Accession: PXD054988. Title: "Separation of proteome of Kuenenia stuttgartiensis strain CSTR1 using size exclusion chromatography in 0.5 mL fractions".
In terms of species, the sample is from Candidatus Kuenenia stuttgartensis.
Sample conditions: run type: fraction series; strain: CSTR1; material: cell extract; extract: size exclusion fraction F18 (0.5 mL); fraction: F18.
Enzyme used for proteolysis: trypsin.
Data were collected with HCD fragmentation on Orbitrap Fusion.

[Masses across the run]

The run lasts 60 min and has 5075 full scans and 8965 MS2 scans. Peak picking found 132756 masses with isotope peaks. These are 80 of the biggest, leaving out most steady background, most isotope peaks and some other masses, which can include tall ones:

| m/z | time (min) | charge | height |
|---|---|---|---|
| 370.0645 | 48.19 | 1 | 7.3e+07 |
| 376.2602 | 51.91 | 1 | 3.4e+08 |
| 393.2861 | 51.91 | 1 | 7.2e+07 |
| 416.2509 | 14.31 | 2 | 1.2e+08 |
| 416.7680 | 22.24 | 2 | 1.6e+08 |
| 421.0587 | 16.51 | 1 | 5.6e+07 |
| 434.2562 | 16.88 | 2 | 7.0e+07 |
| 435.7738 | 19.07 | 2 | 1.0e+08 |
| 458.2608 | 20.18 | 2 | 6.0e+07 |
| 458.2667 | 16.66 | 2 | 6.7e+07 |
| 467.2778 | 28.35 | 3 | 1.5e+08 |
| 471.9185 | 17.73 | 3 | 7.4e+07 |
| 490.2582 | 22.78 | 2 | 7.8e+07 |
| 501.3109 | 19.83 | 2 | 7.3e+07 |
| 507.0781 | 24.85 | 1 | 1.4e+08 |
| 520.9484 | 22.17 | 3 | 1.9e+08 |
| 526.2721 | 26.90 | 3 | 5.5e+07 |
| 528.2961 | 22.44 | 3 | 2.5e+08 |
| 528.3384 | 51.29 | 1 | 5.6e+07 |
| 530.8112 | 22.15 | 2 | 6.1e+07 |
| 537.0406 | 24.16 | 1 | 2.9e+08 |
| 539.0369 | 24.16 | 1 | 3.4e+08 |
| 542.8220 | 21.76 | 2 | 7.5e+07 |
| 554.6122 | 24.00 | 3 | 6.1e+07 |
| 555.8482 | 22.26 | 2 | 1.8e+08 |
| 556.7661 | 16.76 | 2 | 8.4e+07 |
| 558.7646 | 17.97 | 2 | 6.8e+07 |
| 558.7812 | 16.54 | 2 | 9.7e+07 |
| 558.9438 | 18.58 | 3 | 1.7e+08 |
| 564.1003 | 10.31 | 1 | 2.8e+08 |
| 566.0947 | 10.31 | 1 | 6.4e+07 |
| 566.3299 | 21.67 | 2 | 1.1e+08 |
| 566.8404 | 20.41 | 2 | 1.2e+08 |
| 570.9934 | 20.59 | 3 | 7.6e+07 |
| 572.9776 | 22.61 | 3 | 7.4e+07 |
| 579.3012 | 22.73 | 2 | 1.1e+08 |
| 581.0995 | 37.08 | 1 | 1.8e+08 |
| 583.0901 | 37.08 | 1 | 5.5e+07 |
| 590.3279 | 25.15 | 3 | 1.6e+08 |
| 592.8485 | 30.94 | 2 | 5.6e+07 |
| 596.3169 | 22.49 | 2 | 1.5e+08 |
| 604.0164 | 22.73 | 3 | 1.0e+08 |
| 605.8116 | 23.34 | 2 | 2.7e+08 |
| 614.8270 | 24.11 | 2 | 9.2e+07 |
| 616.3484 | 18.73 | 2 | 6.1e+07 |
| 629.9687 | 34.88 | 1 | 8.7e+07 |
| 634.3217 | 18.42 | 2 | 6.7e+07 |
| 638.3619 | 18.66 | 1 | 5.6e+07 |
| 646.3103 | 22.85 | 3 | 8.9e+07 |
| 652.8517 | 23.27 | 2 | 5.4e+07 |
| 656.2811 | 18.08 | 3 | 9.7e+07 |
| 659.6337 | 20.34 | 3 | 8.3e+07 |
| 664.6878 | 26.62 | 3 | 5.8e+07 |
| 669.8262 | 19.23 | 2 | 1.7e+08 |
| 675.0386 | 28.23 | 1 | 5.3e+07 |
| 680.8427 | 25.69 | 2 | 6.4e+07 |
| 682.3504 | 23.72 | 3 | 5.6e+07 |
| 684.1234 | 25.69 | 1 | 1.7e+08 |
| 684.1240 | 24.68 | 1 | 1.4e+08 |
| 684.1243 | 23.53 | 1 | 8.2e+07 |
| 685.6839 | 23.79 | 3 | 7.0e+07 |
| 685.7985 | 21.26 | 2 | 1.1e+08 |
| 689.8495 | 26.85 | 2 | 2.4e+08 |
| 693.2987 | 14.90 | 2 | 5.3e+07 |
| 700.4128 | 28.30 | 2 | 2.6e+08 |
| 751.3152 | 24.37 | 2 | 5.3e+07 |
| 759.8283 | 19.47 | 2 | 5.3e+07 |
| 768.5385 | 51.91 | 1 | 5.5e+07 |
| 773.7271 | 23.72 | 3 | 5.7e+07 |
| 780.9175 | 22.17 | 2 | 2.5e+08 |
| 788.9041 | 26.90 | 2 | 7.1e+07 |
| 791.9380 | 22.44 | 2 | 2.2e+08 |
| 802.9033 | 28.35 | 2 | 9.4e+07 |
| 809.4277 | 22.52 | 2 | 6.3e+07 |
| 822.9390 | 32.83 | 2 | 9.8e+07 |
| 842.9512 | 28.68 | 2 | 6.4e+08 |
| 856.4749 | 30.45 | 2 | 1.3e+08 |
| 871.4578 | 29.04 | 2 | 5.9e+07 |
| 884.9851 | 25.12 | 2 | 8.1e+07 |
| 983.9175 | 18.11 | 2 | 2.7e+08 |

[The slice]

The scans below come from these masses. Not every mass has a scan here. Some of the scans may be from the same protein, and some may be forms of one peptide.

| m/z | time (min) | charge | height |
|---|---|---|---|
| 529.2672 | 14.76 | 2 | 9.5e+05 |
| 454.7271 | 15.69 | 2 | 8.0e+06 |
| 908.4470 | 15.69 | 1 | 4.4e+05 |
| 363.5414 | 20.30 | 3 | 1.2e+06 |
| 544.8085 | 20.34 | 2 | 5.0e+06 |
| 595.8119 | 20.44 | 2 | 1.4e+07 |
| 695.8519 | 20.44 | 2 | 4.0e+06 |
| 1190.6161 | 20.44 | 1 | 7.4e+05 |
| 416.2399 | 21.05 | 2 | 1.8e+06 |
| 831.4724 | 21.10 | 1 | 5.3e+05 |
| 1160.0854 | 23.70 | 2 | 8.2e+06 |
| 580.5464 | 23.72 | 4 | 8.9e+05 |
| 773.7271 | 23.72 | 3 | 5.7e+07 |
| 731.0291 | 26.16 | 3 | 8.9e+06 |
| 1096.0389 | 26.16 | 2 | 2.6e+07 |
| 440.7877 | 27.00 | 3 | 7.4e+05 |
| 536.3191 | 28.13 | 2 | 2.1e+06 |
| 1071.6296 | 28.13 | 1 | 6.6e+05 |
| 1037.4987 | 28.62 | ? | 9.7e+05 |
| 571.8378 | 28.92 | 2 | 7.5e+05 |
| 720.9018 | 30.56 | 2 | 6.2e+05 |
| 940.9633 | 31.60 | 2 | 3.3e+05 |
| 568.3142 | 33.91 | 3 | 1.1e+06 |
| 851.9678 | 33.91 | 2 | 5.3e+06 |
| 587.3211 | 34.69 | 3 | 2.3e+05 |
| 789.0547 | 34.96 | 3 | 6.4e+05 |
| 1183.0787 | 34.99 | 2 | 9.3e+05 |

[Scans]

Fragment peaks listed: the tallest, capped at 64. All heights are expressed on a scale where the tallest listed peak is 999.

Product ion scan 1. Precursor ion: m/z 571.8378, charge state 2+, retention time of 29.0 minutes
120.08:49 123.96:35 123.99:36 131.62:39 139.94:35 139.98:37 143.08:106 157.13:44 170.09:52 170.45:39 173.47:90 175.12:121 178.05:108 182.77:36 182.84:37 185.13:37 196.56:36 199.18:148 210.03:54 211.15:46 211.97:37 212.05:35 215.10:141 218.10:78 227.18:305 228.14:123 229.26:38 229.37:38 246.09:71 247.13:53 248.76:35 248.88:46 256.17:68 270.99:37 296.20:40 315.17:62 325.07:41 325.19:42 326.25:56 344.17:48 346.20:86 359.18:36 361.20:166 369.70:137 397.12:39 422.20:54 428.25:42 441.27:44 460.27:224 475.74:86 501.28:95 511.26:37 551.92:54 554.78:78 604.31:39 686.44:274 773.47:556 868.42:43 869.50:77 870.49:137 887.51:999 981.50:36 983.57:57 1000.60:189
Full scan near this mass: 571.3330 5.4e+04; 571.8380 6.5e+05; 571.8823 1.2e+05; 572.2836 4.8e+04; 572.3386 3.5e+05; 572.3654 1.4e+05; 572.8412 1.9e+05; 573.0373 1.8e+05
Best hit: AAINSLLVWR (0.99)
Marked peaks:
m/z 143.08: b2
m/z 157.13: internal AI-CO
m/z 175.12: y1
m/z 185.13: internal AI
m/z 199.18: internal LL-CO
m/z 227.18: internal LL
m/z 228.14: internal IN
m/z 256.17: b3
m/z 315.17: internal INS
m/z 326.25: internal LLV
m/z 344.17: y2-NH3
m/z 361.20: y2
m/z 428.25: internal INSL
m/z 460.27: y3
m/z 686.44: y5
m/z 773.47: y6
m/z 869.50: y7-H2O
m/z 870.49: y7-NH3
m/z 887.51: y7
m/z 983.57: y8-NH3
m/z 1000.60: y8

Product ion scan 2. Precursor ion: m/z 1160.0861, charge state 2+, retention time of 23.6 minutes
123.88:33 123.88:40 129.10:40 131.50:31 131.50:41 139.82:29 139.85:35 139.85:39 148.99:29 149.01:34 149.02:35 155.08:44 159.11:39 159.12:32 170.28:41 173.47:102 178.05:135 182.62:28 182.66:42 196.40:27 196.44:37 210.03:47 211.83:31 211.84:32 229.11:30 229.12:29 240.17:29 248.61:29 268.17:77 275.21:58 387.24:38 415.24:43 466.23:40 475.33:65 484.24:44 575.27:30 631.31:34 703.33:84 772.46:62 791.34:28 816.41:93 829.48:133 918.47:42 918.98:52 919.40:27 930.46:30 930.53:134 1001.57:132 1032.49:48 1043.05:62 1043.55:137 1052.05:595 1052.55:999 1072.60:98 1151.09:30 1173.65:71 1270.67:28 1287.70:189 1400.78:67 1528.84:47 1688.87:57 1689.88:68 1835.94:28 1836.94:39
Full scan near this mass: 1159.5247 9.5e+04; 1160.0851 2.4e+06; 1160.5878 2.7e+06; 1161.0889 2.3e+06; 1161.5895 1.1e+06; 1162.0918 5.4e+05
Best hit: SEPGLFC(+57.02)QINTAATGPAETVKK (0.99)
Marked peaks:
m/z 129.10: y1-H2O
m/z 155.08: internal PG
m/z 268.17: internal PGL
m/z 275.21: y2
m/z 415.24: internal PGLF
m/z 466.23: b5-H2O
m/z 475.33: y4
m/z 484.24: b5
m/z 575.27: internal PGLFC(+57.02)
m/z 631.31: b6
m/z 703.33: internal PGLFC(+57.02)Q
m/z 772.46: y7
m/z 791.34: b7
m/z 829.48: y8
m/z 918.47: y17^2
m/z 918.98: y17^2 13C
m/z 919.40: b8
m/z 930.53: y9
m/z 1001.57: y10
m/z 1032.49: b9
m/z 1043.05: y20-H2O^2
m/z 1043.55: y20-NH3^2
m/z 1052.05: y20^2
m/z 1052.55: y20^2 13C
m/z 1072.60: y11
m/z 1151.09: prec-H2O^2
m/z 1173.65: y12
m/z 1270.67: y13-NH3
m/z 1287.70: y13
m/z 1400.78: y14
m/z 1528.84: y15
m/z 1688.87: y16
m/z 1689.88: y16 13C
m/z 1835.94: y17
m/z 1836.94: y17 13C

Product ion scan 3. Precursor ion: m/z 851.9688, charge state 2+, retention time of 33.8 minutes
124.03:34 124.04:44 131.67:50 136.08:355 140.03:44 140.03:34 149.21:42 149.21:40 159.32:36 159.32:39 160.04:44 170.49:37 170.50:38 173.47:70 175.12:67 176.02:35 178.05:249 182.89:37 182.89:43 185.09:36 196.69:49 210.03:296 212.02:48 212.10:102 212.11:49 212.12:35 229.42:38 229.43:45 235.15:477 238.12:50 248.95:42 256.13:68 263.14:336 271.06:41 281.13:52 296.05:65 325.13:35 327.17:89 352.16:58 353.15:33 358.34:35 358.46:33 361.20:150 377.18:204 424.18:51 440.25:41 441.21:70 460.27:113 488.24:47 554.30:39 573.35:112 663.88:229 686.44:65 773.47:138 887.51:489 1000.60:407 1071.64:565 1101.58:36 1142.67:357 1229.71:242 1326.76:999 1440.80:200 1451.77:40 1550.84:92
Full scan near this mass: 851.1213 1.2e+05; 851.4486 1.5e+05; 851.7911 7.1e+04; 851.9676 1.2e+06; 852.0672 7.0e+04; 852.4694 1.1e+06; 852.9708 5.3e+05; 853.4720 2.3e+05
Compared with scan 1, the neutral mass is about 560.26 Da heavier. Shared peaks include scan 1's y1, y2, y3, y5, y6, y7 and y8.
Best hit: YVNPSAAINSLLVWR (0.99)
Marked peaks:
m/z 136.08: imm Y
m/z 175.12: y1
m/z 185.09: internal PS
m/z 212.10: internal NP
m/z 235.15: a2
m/z 238.12: internal PSA-H2O
m/z 256.13: internal PSA
m/z 263.14: b2
m/z 327.17: internal PSAA
m/z 361.20: y2
m/z 377.18: b3
m/z 440.25: internal PSAAI
m/z 460.27: y3
m/z 554.30: internal PSAAIN
m/z 573.35: y4
m/z 663.88: y12^2
m/z 686.44: y5
m/z 773.47: y6
m/z 887.51: y7
m/z 1000.60: y8
m/z 1071.64: y9
m/z 1142.67: y10
m/z 1229.71: y11
m/z 1326.76: y12
m/z 1440.80: y13

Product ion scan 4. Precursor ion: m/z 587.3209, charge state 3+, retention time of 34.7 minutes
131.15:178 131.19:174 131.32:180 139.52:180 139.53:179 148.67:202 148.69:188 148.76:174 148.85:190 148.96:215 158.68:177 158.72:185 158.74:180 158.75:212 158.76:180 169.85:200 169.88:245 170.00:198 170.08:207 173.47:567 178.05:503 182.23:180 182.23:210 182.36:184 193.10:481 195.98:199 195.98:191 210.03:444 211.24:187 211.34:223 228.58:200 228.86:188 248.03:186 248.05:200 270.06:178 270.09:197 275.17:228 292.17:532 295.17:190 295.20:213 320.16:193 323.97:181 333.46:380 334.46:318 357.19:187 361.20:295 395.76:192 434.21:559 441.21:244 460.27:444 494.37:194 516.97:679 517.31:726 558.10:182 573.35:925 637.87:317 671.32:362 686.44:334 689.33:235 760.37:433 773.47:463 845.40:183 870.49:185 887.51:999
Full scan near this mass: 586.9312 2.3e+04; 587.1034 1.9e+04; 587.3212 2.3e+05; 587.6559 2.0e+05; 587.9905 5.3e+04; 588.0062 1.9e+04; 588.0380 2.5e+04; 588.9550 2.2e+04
Compared with scan 3, this peptide measures about 57.02 Da heavier. The peaks in common include scan 3's y2, y3, y4, y5, y6 and y7. Moved by the same mass: that scan's b2 to 320.16, b3 to 434.21.
Best hit: (+57.02)-YVNPSAAINSLLVWR (0.70)
Marked peaks:
m/z 193.10: a1
m/z 292.17: a2
m/z 320.16: b2
m/z 361.20: y2
m/z 434.21: b3
m/z 460.27: y3
m/z 573.35: y4
m/z 671.32: b6-H2O
m/z 686.44: y5
m/z 689.33: b6
m/z 760.37: b7
m/z 773.47: y6
m/z 870.49: y7-NH3
m/z 887.51: y7

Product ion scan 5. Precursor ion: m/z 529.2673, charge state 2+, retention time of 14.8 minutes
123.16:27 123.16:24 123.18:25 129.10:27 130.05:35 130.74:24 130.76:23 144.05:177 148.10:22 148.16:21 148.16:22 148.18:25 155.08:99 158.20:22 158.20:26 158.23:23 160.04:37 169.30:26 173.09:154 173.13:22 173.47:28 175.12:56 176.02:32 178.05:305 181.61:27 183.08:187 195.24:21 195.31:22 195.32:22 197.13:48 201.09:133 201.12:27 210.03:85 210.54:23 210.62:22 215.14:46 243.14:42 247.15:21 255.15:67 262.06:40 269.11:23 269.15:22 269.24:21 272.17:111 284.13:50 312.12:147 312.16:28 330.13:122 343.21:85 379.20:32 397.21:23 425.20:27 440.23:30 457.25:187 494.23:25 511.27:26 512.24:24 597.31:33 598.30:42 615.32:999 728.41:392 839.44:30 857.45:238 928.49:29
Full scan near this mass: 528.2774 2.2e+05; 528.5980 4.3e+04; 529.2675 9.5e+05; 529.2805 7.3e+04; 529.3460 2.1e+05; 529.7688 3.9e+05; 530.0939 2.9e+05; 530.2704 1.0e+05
Best hit: EAELSANAPR (0.99)
Marked peaks:
m/z 173.09: a2
m/z 173.13: internal LS-CO
m/z 175.12: y1
m/z 183.08: b2-H2O
m/z 201.09: b2
m/z 201.12: internal LS
m/z 215.14: internal EL-CO
m/z 243.14: internal EL
m/z 255.15: y2-NH3
m/z 272.17: y2
m/z 312.12: b3-H2O
m/z 330.13: b3
m/z 343.21: y3
m/z 425.20: b4-H2O
m/z 440.23: y4-NH3
m/z 457.25: y4
m/z 512.24: b5-H2O
m/z 597.31: y6-H2O
m/z 598.30: y6-NH3
m/z 615.32: y6
m/z 728.41: y7
m/z 839.44: y8-H2O
m/z 857.45: y8
m/z 928.49: y9

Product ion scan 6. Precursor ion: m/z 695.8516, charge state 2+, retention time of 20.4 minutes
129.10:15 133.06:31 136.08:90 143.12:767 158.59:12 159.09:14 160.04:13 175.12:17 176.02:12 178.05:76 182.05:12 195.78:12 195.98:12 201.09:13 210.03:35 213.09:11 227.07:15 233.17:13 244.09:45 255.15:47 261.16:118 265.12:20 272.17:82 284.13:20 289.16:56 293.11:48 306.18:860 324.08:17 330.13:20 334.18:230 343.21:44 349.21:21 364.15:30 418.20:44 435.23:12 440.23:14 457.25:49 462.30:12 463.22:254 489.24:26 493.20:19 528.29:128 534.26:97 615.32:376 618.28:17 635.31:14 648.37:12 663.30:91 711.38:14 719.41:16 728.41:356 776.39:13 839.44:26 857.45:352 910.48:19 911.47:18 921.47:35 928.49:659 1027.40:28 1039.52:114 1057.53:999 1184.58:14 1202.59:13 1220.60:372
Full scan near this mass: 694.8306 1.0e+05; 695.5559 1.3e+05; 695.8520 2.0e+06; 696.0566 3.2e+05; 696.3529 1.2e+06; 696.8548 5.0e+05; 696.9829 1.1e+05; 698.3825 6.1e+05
Compared with scan 5, the neutral mass is about 333.17 Da heavier. Recurring here: scan 5's y1, y2, y3, y4, y6, y7, y8 and y9. Moved by the same mass: scan 5's b2 to 534.26 (b4 here), b3 to 663.30 (b5 here).
Best hit: (+57.02)-LYEAELSANAPR (0.85)
Marked peaks:
m/z 136.08: imm Y
m/z 143.12: a1
m/z 175.12: y1
m/z 201.09: internal EA
m/z 255.15: y2-NH3
m/z 265.12: internal YE-CO
m/z 272.17: y2
m/z 293.11: internal YE
m/z 306.18: a2
m/z 330.13: internal EAE
m/z 334.18: b2
m/z 343.21: y3
m/z 364.15: internal YEA
m/z 435.23: a3
m/z 440.23: y4-NH3
m/z 457.25: y4
m/z 463.22: b3
m/z 493.20: internal YEAE
m/z 528.29: y5
m/z 534.26: b4
m/z 615.32: y6
m/z 635.31: a5
m/z 663.30: b5
m/z 711.38: y7-NH3
m/z 728.41: y7
m/z 776.39: b6
m/z 839.44: y8-H2O
m/z 857.45: y8
m/z 910.48: y9-H2O
m/z 911.47: y9-NH3
m/z 928.49: y9
m/z 1039.52: y10-H2O
m/z 1057.53: y10
m/z 1202.59: y11-H2O
m/z 1220.60: y11

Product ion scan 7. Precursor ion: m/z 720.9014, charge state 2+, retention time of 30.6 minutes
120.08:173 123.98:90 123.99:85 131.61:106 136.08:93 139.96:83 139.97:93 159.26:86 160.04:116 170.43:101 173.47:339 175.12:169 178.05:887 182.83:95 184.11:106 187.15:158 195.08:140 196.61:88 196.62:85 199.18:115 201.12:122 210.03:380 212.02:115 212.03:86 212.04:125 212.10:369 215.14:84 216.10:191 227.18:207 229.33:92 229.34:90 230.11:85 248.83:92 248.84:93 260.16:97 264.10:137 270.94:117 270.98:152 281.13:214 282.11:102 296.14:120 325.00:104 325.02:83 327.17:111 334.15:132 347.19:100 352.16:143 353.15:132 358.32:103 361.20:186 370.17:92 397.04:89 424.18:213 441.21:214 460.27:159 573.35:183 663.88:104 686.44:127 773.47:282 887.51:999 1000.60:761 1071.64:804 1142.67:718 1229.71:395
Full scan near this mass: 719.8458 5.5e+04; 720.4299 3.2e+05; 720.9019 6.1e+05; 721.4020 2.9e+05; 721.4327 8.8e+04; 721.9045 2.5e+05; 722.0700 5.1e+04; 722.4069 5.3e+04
Compared with scan 3, the neutral mass is about 262.13 Da lighter. Recurring here: scan 3's y5, y6, y7, y8, y9, y10, y11 and y12^2.
Best hit: NPSAAINSLLVWR (0.99)
Marked peaks:
m/z 175.12: y1
m/z 184.11: a2
m/z 195.08: b2-NH3
m/z 199.18: internal LL-CO
m/z 201.12: internal SL
m/z 212.10: b2
m/z 227.18: internal LL
m/z 230.11: internal SAA
m/z 281.13: b3-H2O
m/z 282.11: b3-NH3
m/z 327.17: internal PSAA
m/z 352.16: b4-H2O
m/z 353.15: b4-NH3
m/z 361.20: y2
m/z 370.17: b4
m/z 424.18: b5-NH3
m/z 441.21: b5
m/z 460.27: y3
m/z 573.35: y4
m/z 663.88: y12^2
m/z 686.44: y5
m/z 773.47: y6
m/z 887.51: y7
m/z 1000.60: y8
m/z 1071.64: y9
m/z 1142.67: y10
m/z 1229.71: y11

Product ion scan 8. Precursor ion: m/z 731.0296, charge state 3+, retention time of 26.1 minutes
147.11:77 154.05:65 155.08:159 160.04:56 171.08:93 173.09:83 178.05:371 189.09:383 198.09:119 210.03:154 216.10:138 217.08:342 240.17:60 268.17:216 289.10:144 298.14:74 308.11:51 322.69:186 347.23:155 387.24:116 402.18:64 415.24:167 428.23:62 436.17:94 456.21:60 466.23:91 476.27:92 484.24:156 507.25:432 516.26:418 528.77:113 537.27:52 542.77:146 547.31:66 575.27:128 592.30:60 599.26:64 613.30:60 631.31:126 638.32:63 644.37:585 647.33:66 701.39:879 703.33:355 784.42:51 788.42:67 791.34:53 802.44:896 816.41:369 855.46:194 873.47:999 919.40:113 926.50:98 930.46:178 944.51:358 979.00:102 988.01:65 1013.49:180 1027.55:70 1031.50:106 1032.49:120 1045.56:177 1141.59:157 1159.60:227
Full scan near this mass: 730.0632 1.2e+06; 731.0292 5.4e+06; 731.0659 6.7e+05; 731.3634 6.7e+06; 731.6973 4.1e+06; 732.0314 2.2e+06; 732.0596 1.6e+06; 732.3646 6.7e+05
Relative to scan 2, the neutral mass is about 128.09 Da lighter. Shared peaks include that scan's b5, b6, b7, b8 and b9. Moved by the same mass: scan 2's y2 to 147.11 (y1 here), y4 to 347.23 (y3 here), y7 to 644.37 (y6 here), y8 to 701.39 (y7 here), y9 to 802.44 (y8 here).
Best hit: SEPGLFC(+57.02)QINTAATGPAETVK (0.99)
Marked peaks:
m/z 147.11: y1
m/z 155.08: internal PG
m/z 173.09: internal TA
m/z 189.09: a2
m/z 198.09: internal NT-H2O
m/z 216.10: internal NT
m/z 217.08: b2
m/z 268.17: internal PGL
m/z 289.10: internal C(+57.02)Q
m/z 298.14: internal PAE
m/z 308.11: internal FC(+57.02)
m/z 322.69: y6^2
m/z 347.23: y3
m/z 402.18: internal C(+57.02)QI
m/z 415.24: internal PGLF
m/z 428.23: y9-H2O^2
m/z 436.17: internal FC(+57.02)Q
m/z 466.23: b5-H2O
m/z 476.27: y4
m/z 484.24: b5
m/z 547.31: y5
m/z 575.27: internal PGLFC(+57.02)
m/z 613.30: b6-H2O
m/z 631.31: b6
m/z 644.37: y6
m/z 701.39: y7
m/z 703.33: internal PGLFC(+57.02)Q
m/z 784.42: y8-H2O
m/z 791.34: b7
m/z 802.44: y8
m/z 855.46: y9-H2O
m/z 873.47: y9
m/z 919.40: b8
m/z 926.50: y10-H2O
m/z 944.51: y10
m/z 979.00: y19-H2O^2
m/z 988.01: y19^2
m/z 1027.55: y11-H2O
m/z 1032.49: b9
m/z 1045.56: y11
m/z 1141.59: y12-H2O
m/z 1159.60: y12

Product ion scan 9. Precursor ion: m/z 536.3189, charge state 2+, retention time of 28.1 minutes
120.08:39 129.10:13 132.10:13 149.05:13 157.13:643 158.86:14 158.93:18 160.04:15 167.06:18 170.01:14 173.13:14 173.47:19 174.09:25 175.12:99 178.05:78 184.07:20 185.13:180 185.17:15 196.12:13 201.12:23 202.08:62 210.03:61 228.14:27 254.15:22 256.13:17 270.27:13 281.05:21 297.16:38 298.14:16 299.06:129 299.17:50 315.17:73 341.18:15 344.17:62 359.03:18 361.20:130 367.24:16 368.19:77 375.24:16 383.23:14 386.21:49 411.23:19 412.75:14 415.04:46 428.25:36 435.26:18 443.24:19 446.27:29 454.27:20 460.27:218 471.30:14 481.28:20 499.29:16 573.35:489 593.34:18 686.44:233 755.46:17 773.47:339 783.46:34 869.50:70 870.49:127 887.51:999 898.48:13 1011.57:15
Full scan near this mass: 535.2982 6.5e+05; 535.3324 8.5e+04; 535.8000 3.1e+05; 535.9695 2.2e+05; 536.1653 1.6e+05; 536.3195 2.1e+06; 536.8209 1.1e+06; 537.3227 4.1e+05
Relative to scan 1, this peptide measures about 71.04 Da lighter. Recurring here: scan 1's y1, y2, y3, y5, y6 and y7. Shifted by that mass: that scan's b3 to 185.13 (b2 here).
Best hit: AINSLLVWR (0.99)
Marked peaks:
m/z 157.13: a2
m/z 173.13: internal SL-CO
m/z 174.09: internal NS-CO
m/z 175.12: y1
m/z 184.07: internal NS-H2O
m/z 185.13: b2
m/z 201.12: internal SL
m/z 202.08: internal NS
m/z 228.14: internal IN
m/z 297.16: internal INS-H2O
m/z 299.17: b3
m/z 315.17: internal INS
m/z 344.17: y2-NH3
m/z 361.20: y2
m/z 368.19: b4-H2O
m/z 386.21: b4
m/z 428.25: internal INSL
m/z 435.26: y7-H2O^2
m/z 443.24: y3-NH3
m/z 460.27: y3
m/z 471.30: a5
m/z 481.28: b5-H2O
m/z 499.29: b5
m/z 573.35: y4
m/z 686.44: y5
m/z 755.46: y6-H2O
m/z 773.47: y6
m/z 869.50: y7-H2O
m/z 870.49: y7-NH3
m/z 887.51: y7

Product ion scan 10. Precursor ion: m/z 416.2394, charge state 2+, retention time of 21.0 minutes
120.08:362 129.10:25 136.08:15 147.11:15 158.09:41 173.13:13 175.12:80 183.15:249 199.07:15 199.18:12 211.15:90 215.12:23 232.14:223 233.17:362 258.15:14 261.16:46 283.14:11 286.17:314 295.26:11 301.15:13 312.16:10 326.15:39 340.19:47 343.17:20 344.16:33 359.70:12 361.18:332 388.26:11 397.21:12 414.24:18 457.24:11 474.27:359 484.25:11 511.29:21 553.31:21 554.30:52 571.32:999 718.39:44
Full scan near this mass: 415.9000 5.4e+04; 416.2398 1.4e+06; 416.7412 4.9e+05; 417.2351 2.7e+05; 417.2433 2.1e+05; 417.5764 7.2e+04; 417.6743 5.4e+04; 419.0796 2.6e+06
Best hit: IFPIEGR (0.99)
Marked peaks:
m/z 120.08: imm F
m/z 158.09: y1-NH3
m/z 175.12: y1
m/z 183.15: internal PI-CO
m/z 211.15: internal PI
m/z 215.12: y2-NH3
m/z 232.14: y2
m/z 233.17: a2
m/z 261.16: b2
m/z 286.17: y5^2
m/z 340.19: internal PIE
m/z 343.17: y3-H2O
m/z 344.16: y3-NH3
m/z 359.70: y6^2
m/z 361.18: y3
m/z 397.21: internal PIEG
m/z 457.24: y4-NH3
m/z 474.27: y4
m/z 553.31: y5-H2O
m/z 554.30: y5-NH3
m/z 571.32: y5
m/z 718.39: y6

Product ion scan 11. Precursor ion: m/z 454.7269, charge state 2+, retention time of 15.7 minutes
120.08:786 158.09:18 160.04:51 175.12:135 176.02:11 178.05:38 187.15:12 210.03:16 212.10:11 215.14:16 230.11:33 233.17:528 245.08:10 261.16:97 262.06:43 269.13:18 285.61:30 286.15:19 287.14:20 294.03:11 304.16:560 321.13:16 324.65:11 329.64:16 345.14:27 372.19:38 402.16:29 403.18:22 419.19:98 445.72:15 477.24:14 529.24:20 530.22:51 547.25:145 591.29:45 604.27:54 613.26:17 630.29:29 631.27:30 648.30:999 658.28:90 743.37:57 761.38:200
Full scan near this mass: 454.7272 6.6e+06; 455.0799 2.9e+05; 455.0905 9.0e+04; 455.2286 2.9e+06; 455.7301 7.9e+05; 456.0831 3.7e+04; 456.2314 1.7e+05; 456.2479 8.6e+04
Best hit: FLTQDER (0.99)
Marked peaks:
m/z 120.08: imm F
m/z 158.09: y1-NH3
m/z 175.12: y1
m/z 187.15: internal LT-CO
m/z 212.10: internal TQ-H2O
m/z 215.14: internal LT
m/z 230.11: internal TQ
m/z 233.17: a2
m/z 245.08: internal DE
m/z 261.16: b2
m/z 286.15: y2-H2O
m/z 287.14: y2-NH3
m/z 304.16: y2
m/z 324.65: y5^2
m/z 345.14: internal TQD
m/z 372.19: y6-H2O^2
m/z 402.16: y3-NH3
m/z 419.19: y3
m/z 445.72: prec-H2O^2
m/z 529.24: y4-H2O
m/z 530.22: y4-NH3
m/z 547.25: y4
m/z 630.29: y5-H2O
m/z 631.27: y5-NH3
m/z 648.30: y5
m/z 743.37: y6-H2O
m/z 761.38: y6

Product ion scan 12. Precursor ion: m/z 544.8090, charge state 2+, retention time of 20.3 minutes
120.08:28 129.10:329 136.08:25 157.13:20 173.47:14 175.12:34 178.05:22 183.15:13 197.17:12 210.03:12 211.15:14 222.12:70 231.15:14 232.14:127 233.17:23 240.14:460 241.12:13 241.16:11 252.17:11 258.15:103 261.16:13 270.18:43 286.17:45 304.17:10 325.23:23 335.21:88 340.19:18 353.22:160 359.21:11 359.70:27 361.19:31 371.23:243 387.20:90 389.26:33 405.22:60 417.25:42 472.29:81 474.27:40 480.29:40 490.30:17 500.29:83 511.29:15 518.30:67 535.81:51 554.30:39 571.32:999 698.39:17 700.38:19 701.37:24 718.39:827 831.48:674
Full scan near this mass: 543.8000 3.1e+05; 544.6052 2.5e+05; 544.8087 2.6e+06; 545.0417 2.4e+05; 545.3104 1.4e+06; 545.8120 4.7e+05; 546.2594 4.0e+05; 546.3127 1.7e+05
Relative to scan 10, this peptide measures about 257.14 Da heavier. Shared peaks include scan 10's y1, y2, y3, y4, y5, y5^2, y6 and y6^2. Shifted by that mass: scan 10's b2 to 518.30 (b4 here).
Best hit: EKIFPIEGR (0.99)
Marked peaks:
m/z 120.08: imm F
m/z 175.12: y1
m/z 183.15: internal PI-CO
m/z 211.15: internal PI
m/z 232.14: y2
m/z 233.17: internal IF-CO
m/z 240.14: b2-H2O
m/z 241.12: b2-NH3
m/z 258.15: b2
m/z 261.16: internal IF
m/z 286.17: y5^2
m/z 340.19: internal PIE
m/z 353.22: b3-H2O
m/z 359.70: y6^2
m/z 361.19: y3
m/z 371.23: b3
m/z 389.26: internal KIF
m/z 474.27: y4
m/z 480.29: y8^2
m/z 490.30: a4
m/z 500.29: b4-H2O
m/z 518.30: b4
m/z 535.81: prec-H2O^2
m/z 554.30: y5-NH3
m/z 571.32: y5
m/z 700.38: y6-H2O
m/z 701.37: y6-NH3
m/z 718.39: y6
m/z 831.48: y7

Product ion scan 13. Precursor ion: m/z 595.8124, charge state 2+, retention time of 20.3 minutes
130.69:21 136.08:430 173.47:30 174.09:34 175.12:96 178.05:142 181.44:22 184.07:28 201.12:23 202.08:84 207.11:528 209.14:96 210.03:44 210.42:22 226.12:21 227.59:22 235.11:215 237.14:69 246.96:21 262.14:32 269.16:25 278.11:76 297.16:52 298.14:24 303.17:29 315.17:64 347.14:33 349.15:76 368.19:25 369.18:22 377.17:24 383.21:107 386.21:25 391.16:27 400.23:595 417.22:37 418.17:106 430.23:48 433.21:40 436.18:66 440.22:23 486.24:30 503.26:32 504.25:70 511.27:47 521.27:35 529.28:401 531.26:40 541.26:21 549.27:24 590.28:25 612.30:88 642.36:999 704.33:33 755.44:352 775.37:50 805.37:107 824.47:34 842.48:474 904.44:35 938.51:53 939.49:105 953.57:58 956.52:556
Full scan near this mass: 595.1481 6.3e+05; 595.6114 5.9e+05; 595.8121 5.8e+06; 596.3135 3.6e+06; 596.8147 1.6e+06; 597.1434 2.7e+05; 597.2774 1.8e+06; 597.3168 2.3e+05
Best hit: AYNSLLEPQR (0.99)
Marked peaks:
m/z 136.08: imm Y
m/z 174.09: internal NS-CO
m/z 175.12: y1
m/z 184.07: internal NS-H2O
m/z 201.12: internal SL
m/z 202.08: internal NS
m/z 207.11: a2
m/z 226.12: internal PQ
m/z 235.11: b2
m/z 278.11: internal YN
m/z 297.16: internal NSL-H2O
m/z 315.17: internal NSL
m/z 349.15: b3
m/z 383.21: y3-NH3
m/z 400.23: y3
m/z 418.17: b4-H2O
m/z 436.18: b4
m/z 511.27: y4-H2O
m/z 521.27: a5
m/z 529.28: y4
m/z 531.26: b5-H2O
m/z 549.27: b5
m/z 642.36: y5
m/z 755.44: y6
m/z 824.47: y7-H2O
m/z 842.48: y7
m/z 938.51: y8-H2O
m/z 939.49: y8-NH3
m/z 956.52: y8

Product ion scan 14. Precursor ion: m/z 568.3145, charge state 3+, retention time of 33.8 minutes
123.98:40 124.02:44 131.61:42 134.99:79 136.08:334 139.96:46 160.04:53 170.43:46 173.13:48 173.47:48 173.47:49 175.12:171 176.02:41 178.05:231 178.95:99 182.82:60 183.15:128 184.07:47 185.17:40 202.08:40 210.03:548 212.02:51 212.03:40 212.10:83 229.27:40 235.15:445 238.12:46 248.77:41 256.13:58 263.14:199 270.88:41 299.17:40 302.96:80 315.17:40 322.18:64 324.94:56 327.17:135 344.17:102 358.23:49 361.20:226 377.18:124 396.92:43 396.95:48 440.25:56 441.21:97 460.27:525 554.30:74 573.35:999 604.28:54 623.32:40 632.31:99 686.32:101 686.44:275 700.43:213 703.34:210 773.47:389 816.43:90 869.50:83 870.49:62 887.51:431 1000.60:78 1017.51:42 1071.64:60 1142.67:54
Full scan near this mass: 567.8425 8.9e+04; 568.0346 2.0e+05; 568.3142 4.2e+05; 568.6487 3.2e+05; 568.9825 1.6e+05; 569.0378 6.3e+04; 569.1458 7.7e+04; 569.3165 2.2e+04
Same neutral mass as scan 3, in a different charge state and at about the same time. The peaks in common include scan 3's y3, y4, y5, y6, y7, y8, y9 and y10.
Best hit: YVNPSAAINSLLVWR (0.99)
Marked peaks:
m/z 136.08: imm Y
m/z 175.12: y1
m/z 184.07: internal NS-H2O
m/z 202.08: internal NS
m/z 212.10: internal NP
m/z 235.15: a2
m/z 238.12: internal PSA-H2O
m/z 256.13: internal PSA
m/z 263.14: b2
m/z 299.17: internal AIN
m/z 315.17: internal INS
m/z 327.17: internal PSAA
m/z 344.17: y2-NH3
m/z 361.20: y2
m/z 377.18: b3
m/z 440.25: internal PSAAI
m/z 460.27: y3
m/z 554.30: internal PSAAIN
m/z 573.35: y4
m/z 632.31: b6
m/z 686.32: b7-NH3
m/z 686.44: y5
m/z 703.34: b7
m/z 773.47: y6
m/z 816.43: b8
m/z 869.50: y7-H2O
m/z 870.49: y7-NH3
m/z 887.51: y7
m/z 1000.60: y8
m/z 1017.51: b10
m/z 1071.64: y9
m/z 1142.67: y10

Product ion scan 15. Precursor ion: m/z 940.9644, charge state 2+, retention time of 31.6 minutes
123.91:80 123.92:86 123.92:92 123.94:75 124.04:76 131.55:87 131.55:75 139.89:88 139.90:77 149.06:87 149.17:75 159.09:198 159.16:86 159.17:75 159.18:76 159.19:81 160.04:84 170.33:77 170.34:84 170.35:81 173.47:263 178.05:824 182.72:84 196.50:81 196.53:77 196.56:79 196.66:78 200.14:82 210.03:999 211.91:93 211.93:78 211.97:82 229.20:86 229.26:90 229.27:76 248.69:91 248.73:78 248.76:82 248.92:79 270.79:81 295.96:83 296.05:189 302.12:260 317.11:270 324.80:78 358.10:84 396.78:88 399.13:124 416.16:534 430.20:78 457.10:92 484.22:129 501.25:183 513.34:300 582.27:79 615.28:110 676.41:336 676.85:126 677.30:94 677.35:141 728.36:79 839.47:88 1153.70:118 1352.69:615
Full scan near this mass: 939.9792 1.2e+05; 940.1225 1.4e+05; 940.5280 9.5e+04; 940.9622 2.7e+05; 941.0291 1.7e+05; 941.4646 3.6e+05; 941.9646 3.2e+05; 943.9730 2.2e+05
Best hit: WDNIPGPDFYPGYLVK (0.85)
Marked peaks:
m/z 159.09: imm W
m/z 302.12: b2
m/z 399.13: b3-NH3
m/z 416.16: b3
m/z 676.41: y6
m/z 676.85: y12^2
m/z 677.30: internal PGPDFY
m/z 677.35: y12^2 13C
m/z 839.47: y7
m/z 1352.69: y12

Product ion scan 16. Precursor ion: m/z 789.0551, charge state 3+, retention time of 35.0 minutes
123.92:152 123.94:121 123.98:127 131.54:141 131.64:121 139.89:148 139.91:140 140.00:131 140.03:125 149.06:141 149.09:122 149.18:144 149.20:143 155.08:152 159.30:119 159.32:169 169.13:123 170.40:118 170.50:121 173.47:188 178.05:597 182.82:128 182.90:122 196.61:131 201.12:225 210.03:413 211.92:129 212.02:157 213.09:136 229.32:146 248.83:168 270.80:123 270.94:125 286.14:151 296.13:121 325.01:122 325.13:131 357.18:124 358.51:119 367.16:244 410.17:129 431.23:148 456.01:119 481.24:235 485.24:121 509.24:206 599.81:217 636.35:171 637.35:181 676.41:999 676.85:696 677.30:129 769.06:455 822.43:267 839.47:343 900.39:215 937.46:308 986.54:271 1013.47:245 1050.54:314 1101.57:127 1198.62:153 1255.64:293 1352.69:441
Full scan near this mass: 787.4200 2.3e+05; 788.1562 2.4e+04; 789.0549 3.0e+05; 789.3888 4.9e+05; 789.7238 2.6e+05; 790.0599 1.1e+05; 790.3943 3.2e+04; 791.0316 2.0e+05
Compared with scan 15, this peptide measures about 484.23 Da heavier. Recurring here: that scan's y6, y7, y12 and y12^2. Moved by the same mass: that scan's b3 to 900.39 (b8 here).
Best hit: DLGAQWDNIPGPDFYPGYLVK (0.99)
Marked peaks:
m/z 201.12: a2
m/z 286.14: b3
m/z 357.18: b4
m/z 367.16: internal PGPD
m/z 431.23: internal PGYL
m/z 485.24: b5
m/z 599.81: y10^2
m/z 676.41: y6
m/z 676.85: y12^2
m/z 677.30: internal PGPDFY
m/z 839.47: y7
m/z 900.39: b8
m/z 986.54: y8
m/z 1013.47: b9
m/z 1101.57: y9
m/z 1198.62: y10
m/z 1255.64: y11
m/z 1352.69: y12

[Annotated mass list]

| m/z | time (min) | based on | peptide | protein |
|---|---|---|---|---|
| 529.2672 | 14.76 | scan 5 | EAELSANAPR | kuste2861 |
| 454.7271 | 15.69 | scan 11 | FLTQDER | kuste2861 |
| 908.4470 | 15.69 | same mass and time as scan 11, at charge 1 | FLTQDER | kuste2861 |
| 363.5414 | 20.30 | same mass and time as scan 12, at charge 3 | EKIFPIEGR | kuste2861 |
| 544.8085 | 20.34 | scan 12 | EKIFPIEGR | kuste2861 |
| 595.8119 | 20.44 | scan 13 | AYNSLLEPQR | kuste2861 |
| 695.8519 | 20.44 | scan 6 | (+57.02)-LYEAELSANAPR | kuste2861 |
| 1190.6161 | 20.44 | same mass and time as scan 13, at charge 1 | AYNSLLEPQR | kuste2861 |
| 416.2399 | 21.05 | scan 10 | IFPIEGR | kuste2861 |
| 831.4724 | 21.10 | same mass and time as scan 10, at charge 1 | IFPIEGR | kuste2861 |
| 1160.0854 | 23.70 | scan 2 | SEPGLFC(+57.02)QINTAATGPAETVKK | Putative superoxide reductase (Q1PVQ5) |
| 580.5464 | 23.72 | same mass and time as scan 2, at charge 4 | SEPGLFC(+57.02)QINTAATGPAETVKK | Putative superoxide reductase (Q1PVQ5) |
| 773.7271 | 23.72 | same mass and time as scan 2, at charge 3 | SEPGLFC(+57.02)QINTAATGPAETVKK | Putative superoxide reductase (Q1PVQ5) |
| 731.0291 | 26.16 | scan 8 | SEPGLFC(+57.02)QINTAATGPAETVK | Putative superoxide reductase (Q1PVQ5) |
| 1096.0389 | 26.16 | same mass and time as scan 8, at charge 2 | SEPGLFC(+57.02)QINTAATGPAETVK | Putative superoxide reductase (Q1PVQ5) |
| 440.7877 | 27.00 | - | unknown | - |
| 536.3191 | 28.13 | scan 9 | AINSLLVWR | kuste2861 |
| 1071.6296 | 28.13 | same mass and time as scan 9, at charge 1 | AINSLLVWR | kuste2861 |
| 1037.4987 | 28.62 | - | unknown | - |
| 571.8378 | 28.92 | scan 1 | AAINSLLVWR | kuste2861 |
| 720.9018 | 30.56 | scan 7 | NPSAAINSLLVWR | kuste2861 |
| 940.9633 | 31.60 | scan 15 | WDNIPGPDFYPGYLVK | kuste2861 |
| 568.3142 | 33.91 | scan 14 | YVNPSAAINSLLVWR | kuste2861 |
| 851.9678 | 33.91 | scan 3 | YVNPSAAINSLLVWR | kuste2861 |
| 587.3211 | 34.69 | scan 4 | (+57.02)-YVNPSAAINSLLVWR (uncertain) | kuste2861, if the peptide is right |
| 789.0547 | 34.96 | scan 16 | DLGAQWDNIPGPDFYPGYLVK | kuste2861 |
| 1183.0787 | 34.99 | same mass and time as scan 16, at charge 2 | DLGAQWDNIPGPDFYPGYLVK | kuste2861 |

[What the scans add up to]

- Scans 1, 3, 5, 6, 7, 9, 10, 11, 12, 13, 14, 15 and 16: 12 peptides of Hydrazine synthase subunit alpha (kuste2861, Q1Q0T2, Kuenenia stuttgartiensis). These scans cover residues 715-724, 734-769, 775-781 and 789-809 of its 809 residues. Scan 4 may belong here too.
- Scans 2 and 8: 2 peptides of Putative superoxide reductase (KsCSTR_48350, Q1PVQ5, Kuenenia stuttgartiensis). These scans cover residues 2-23 of its 121 residues.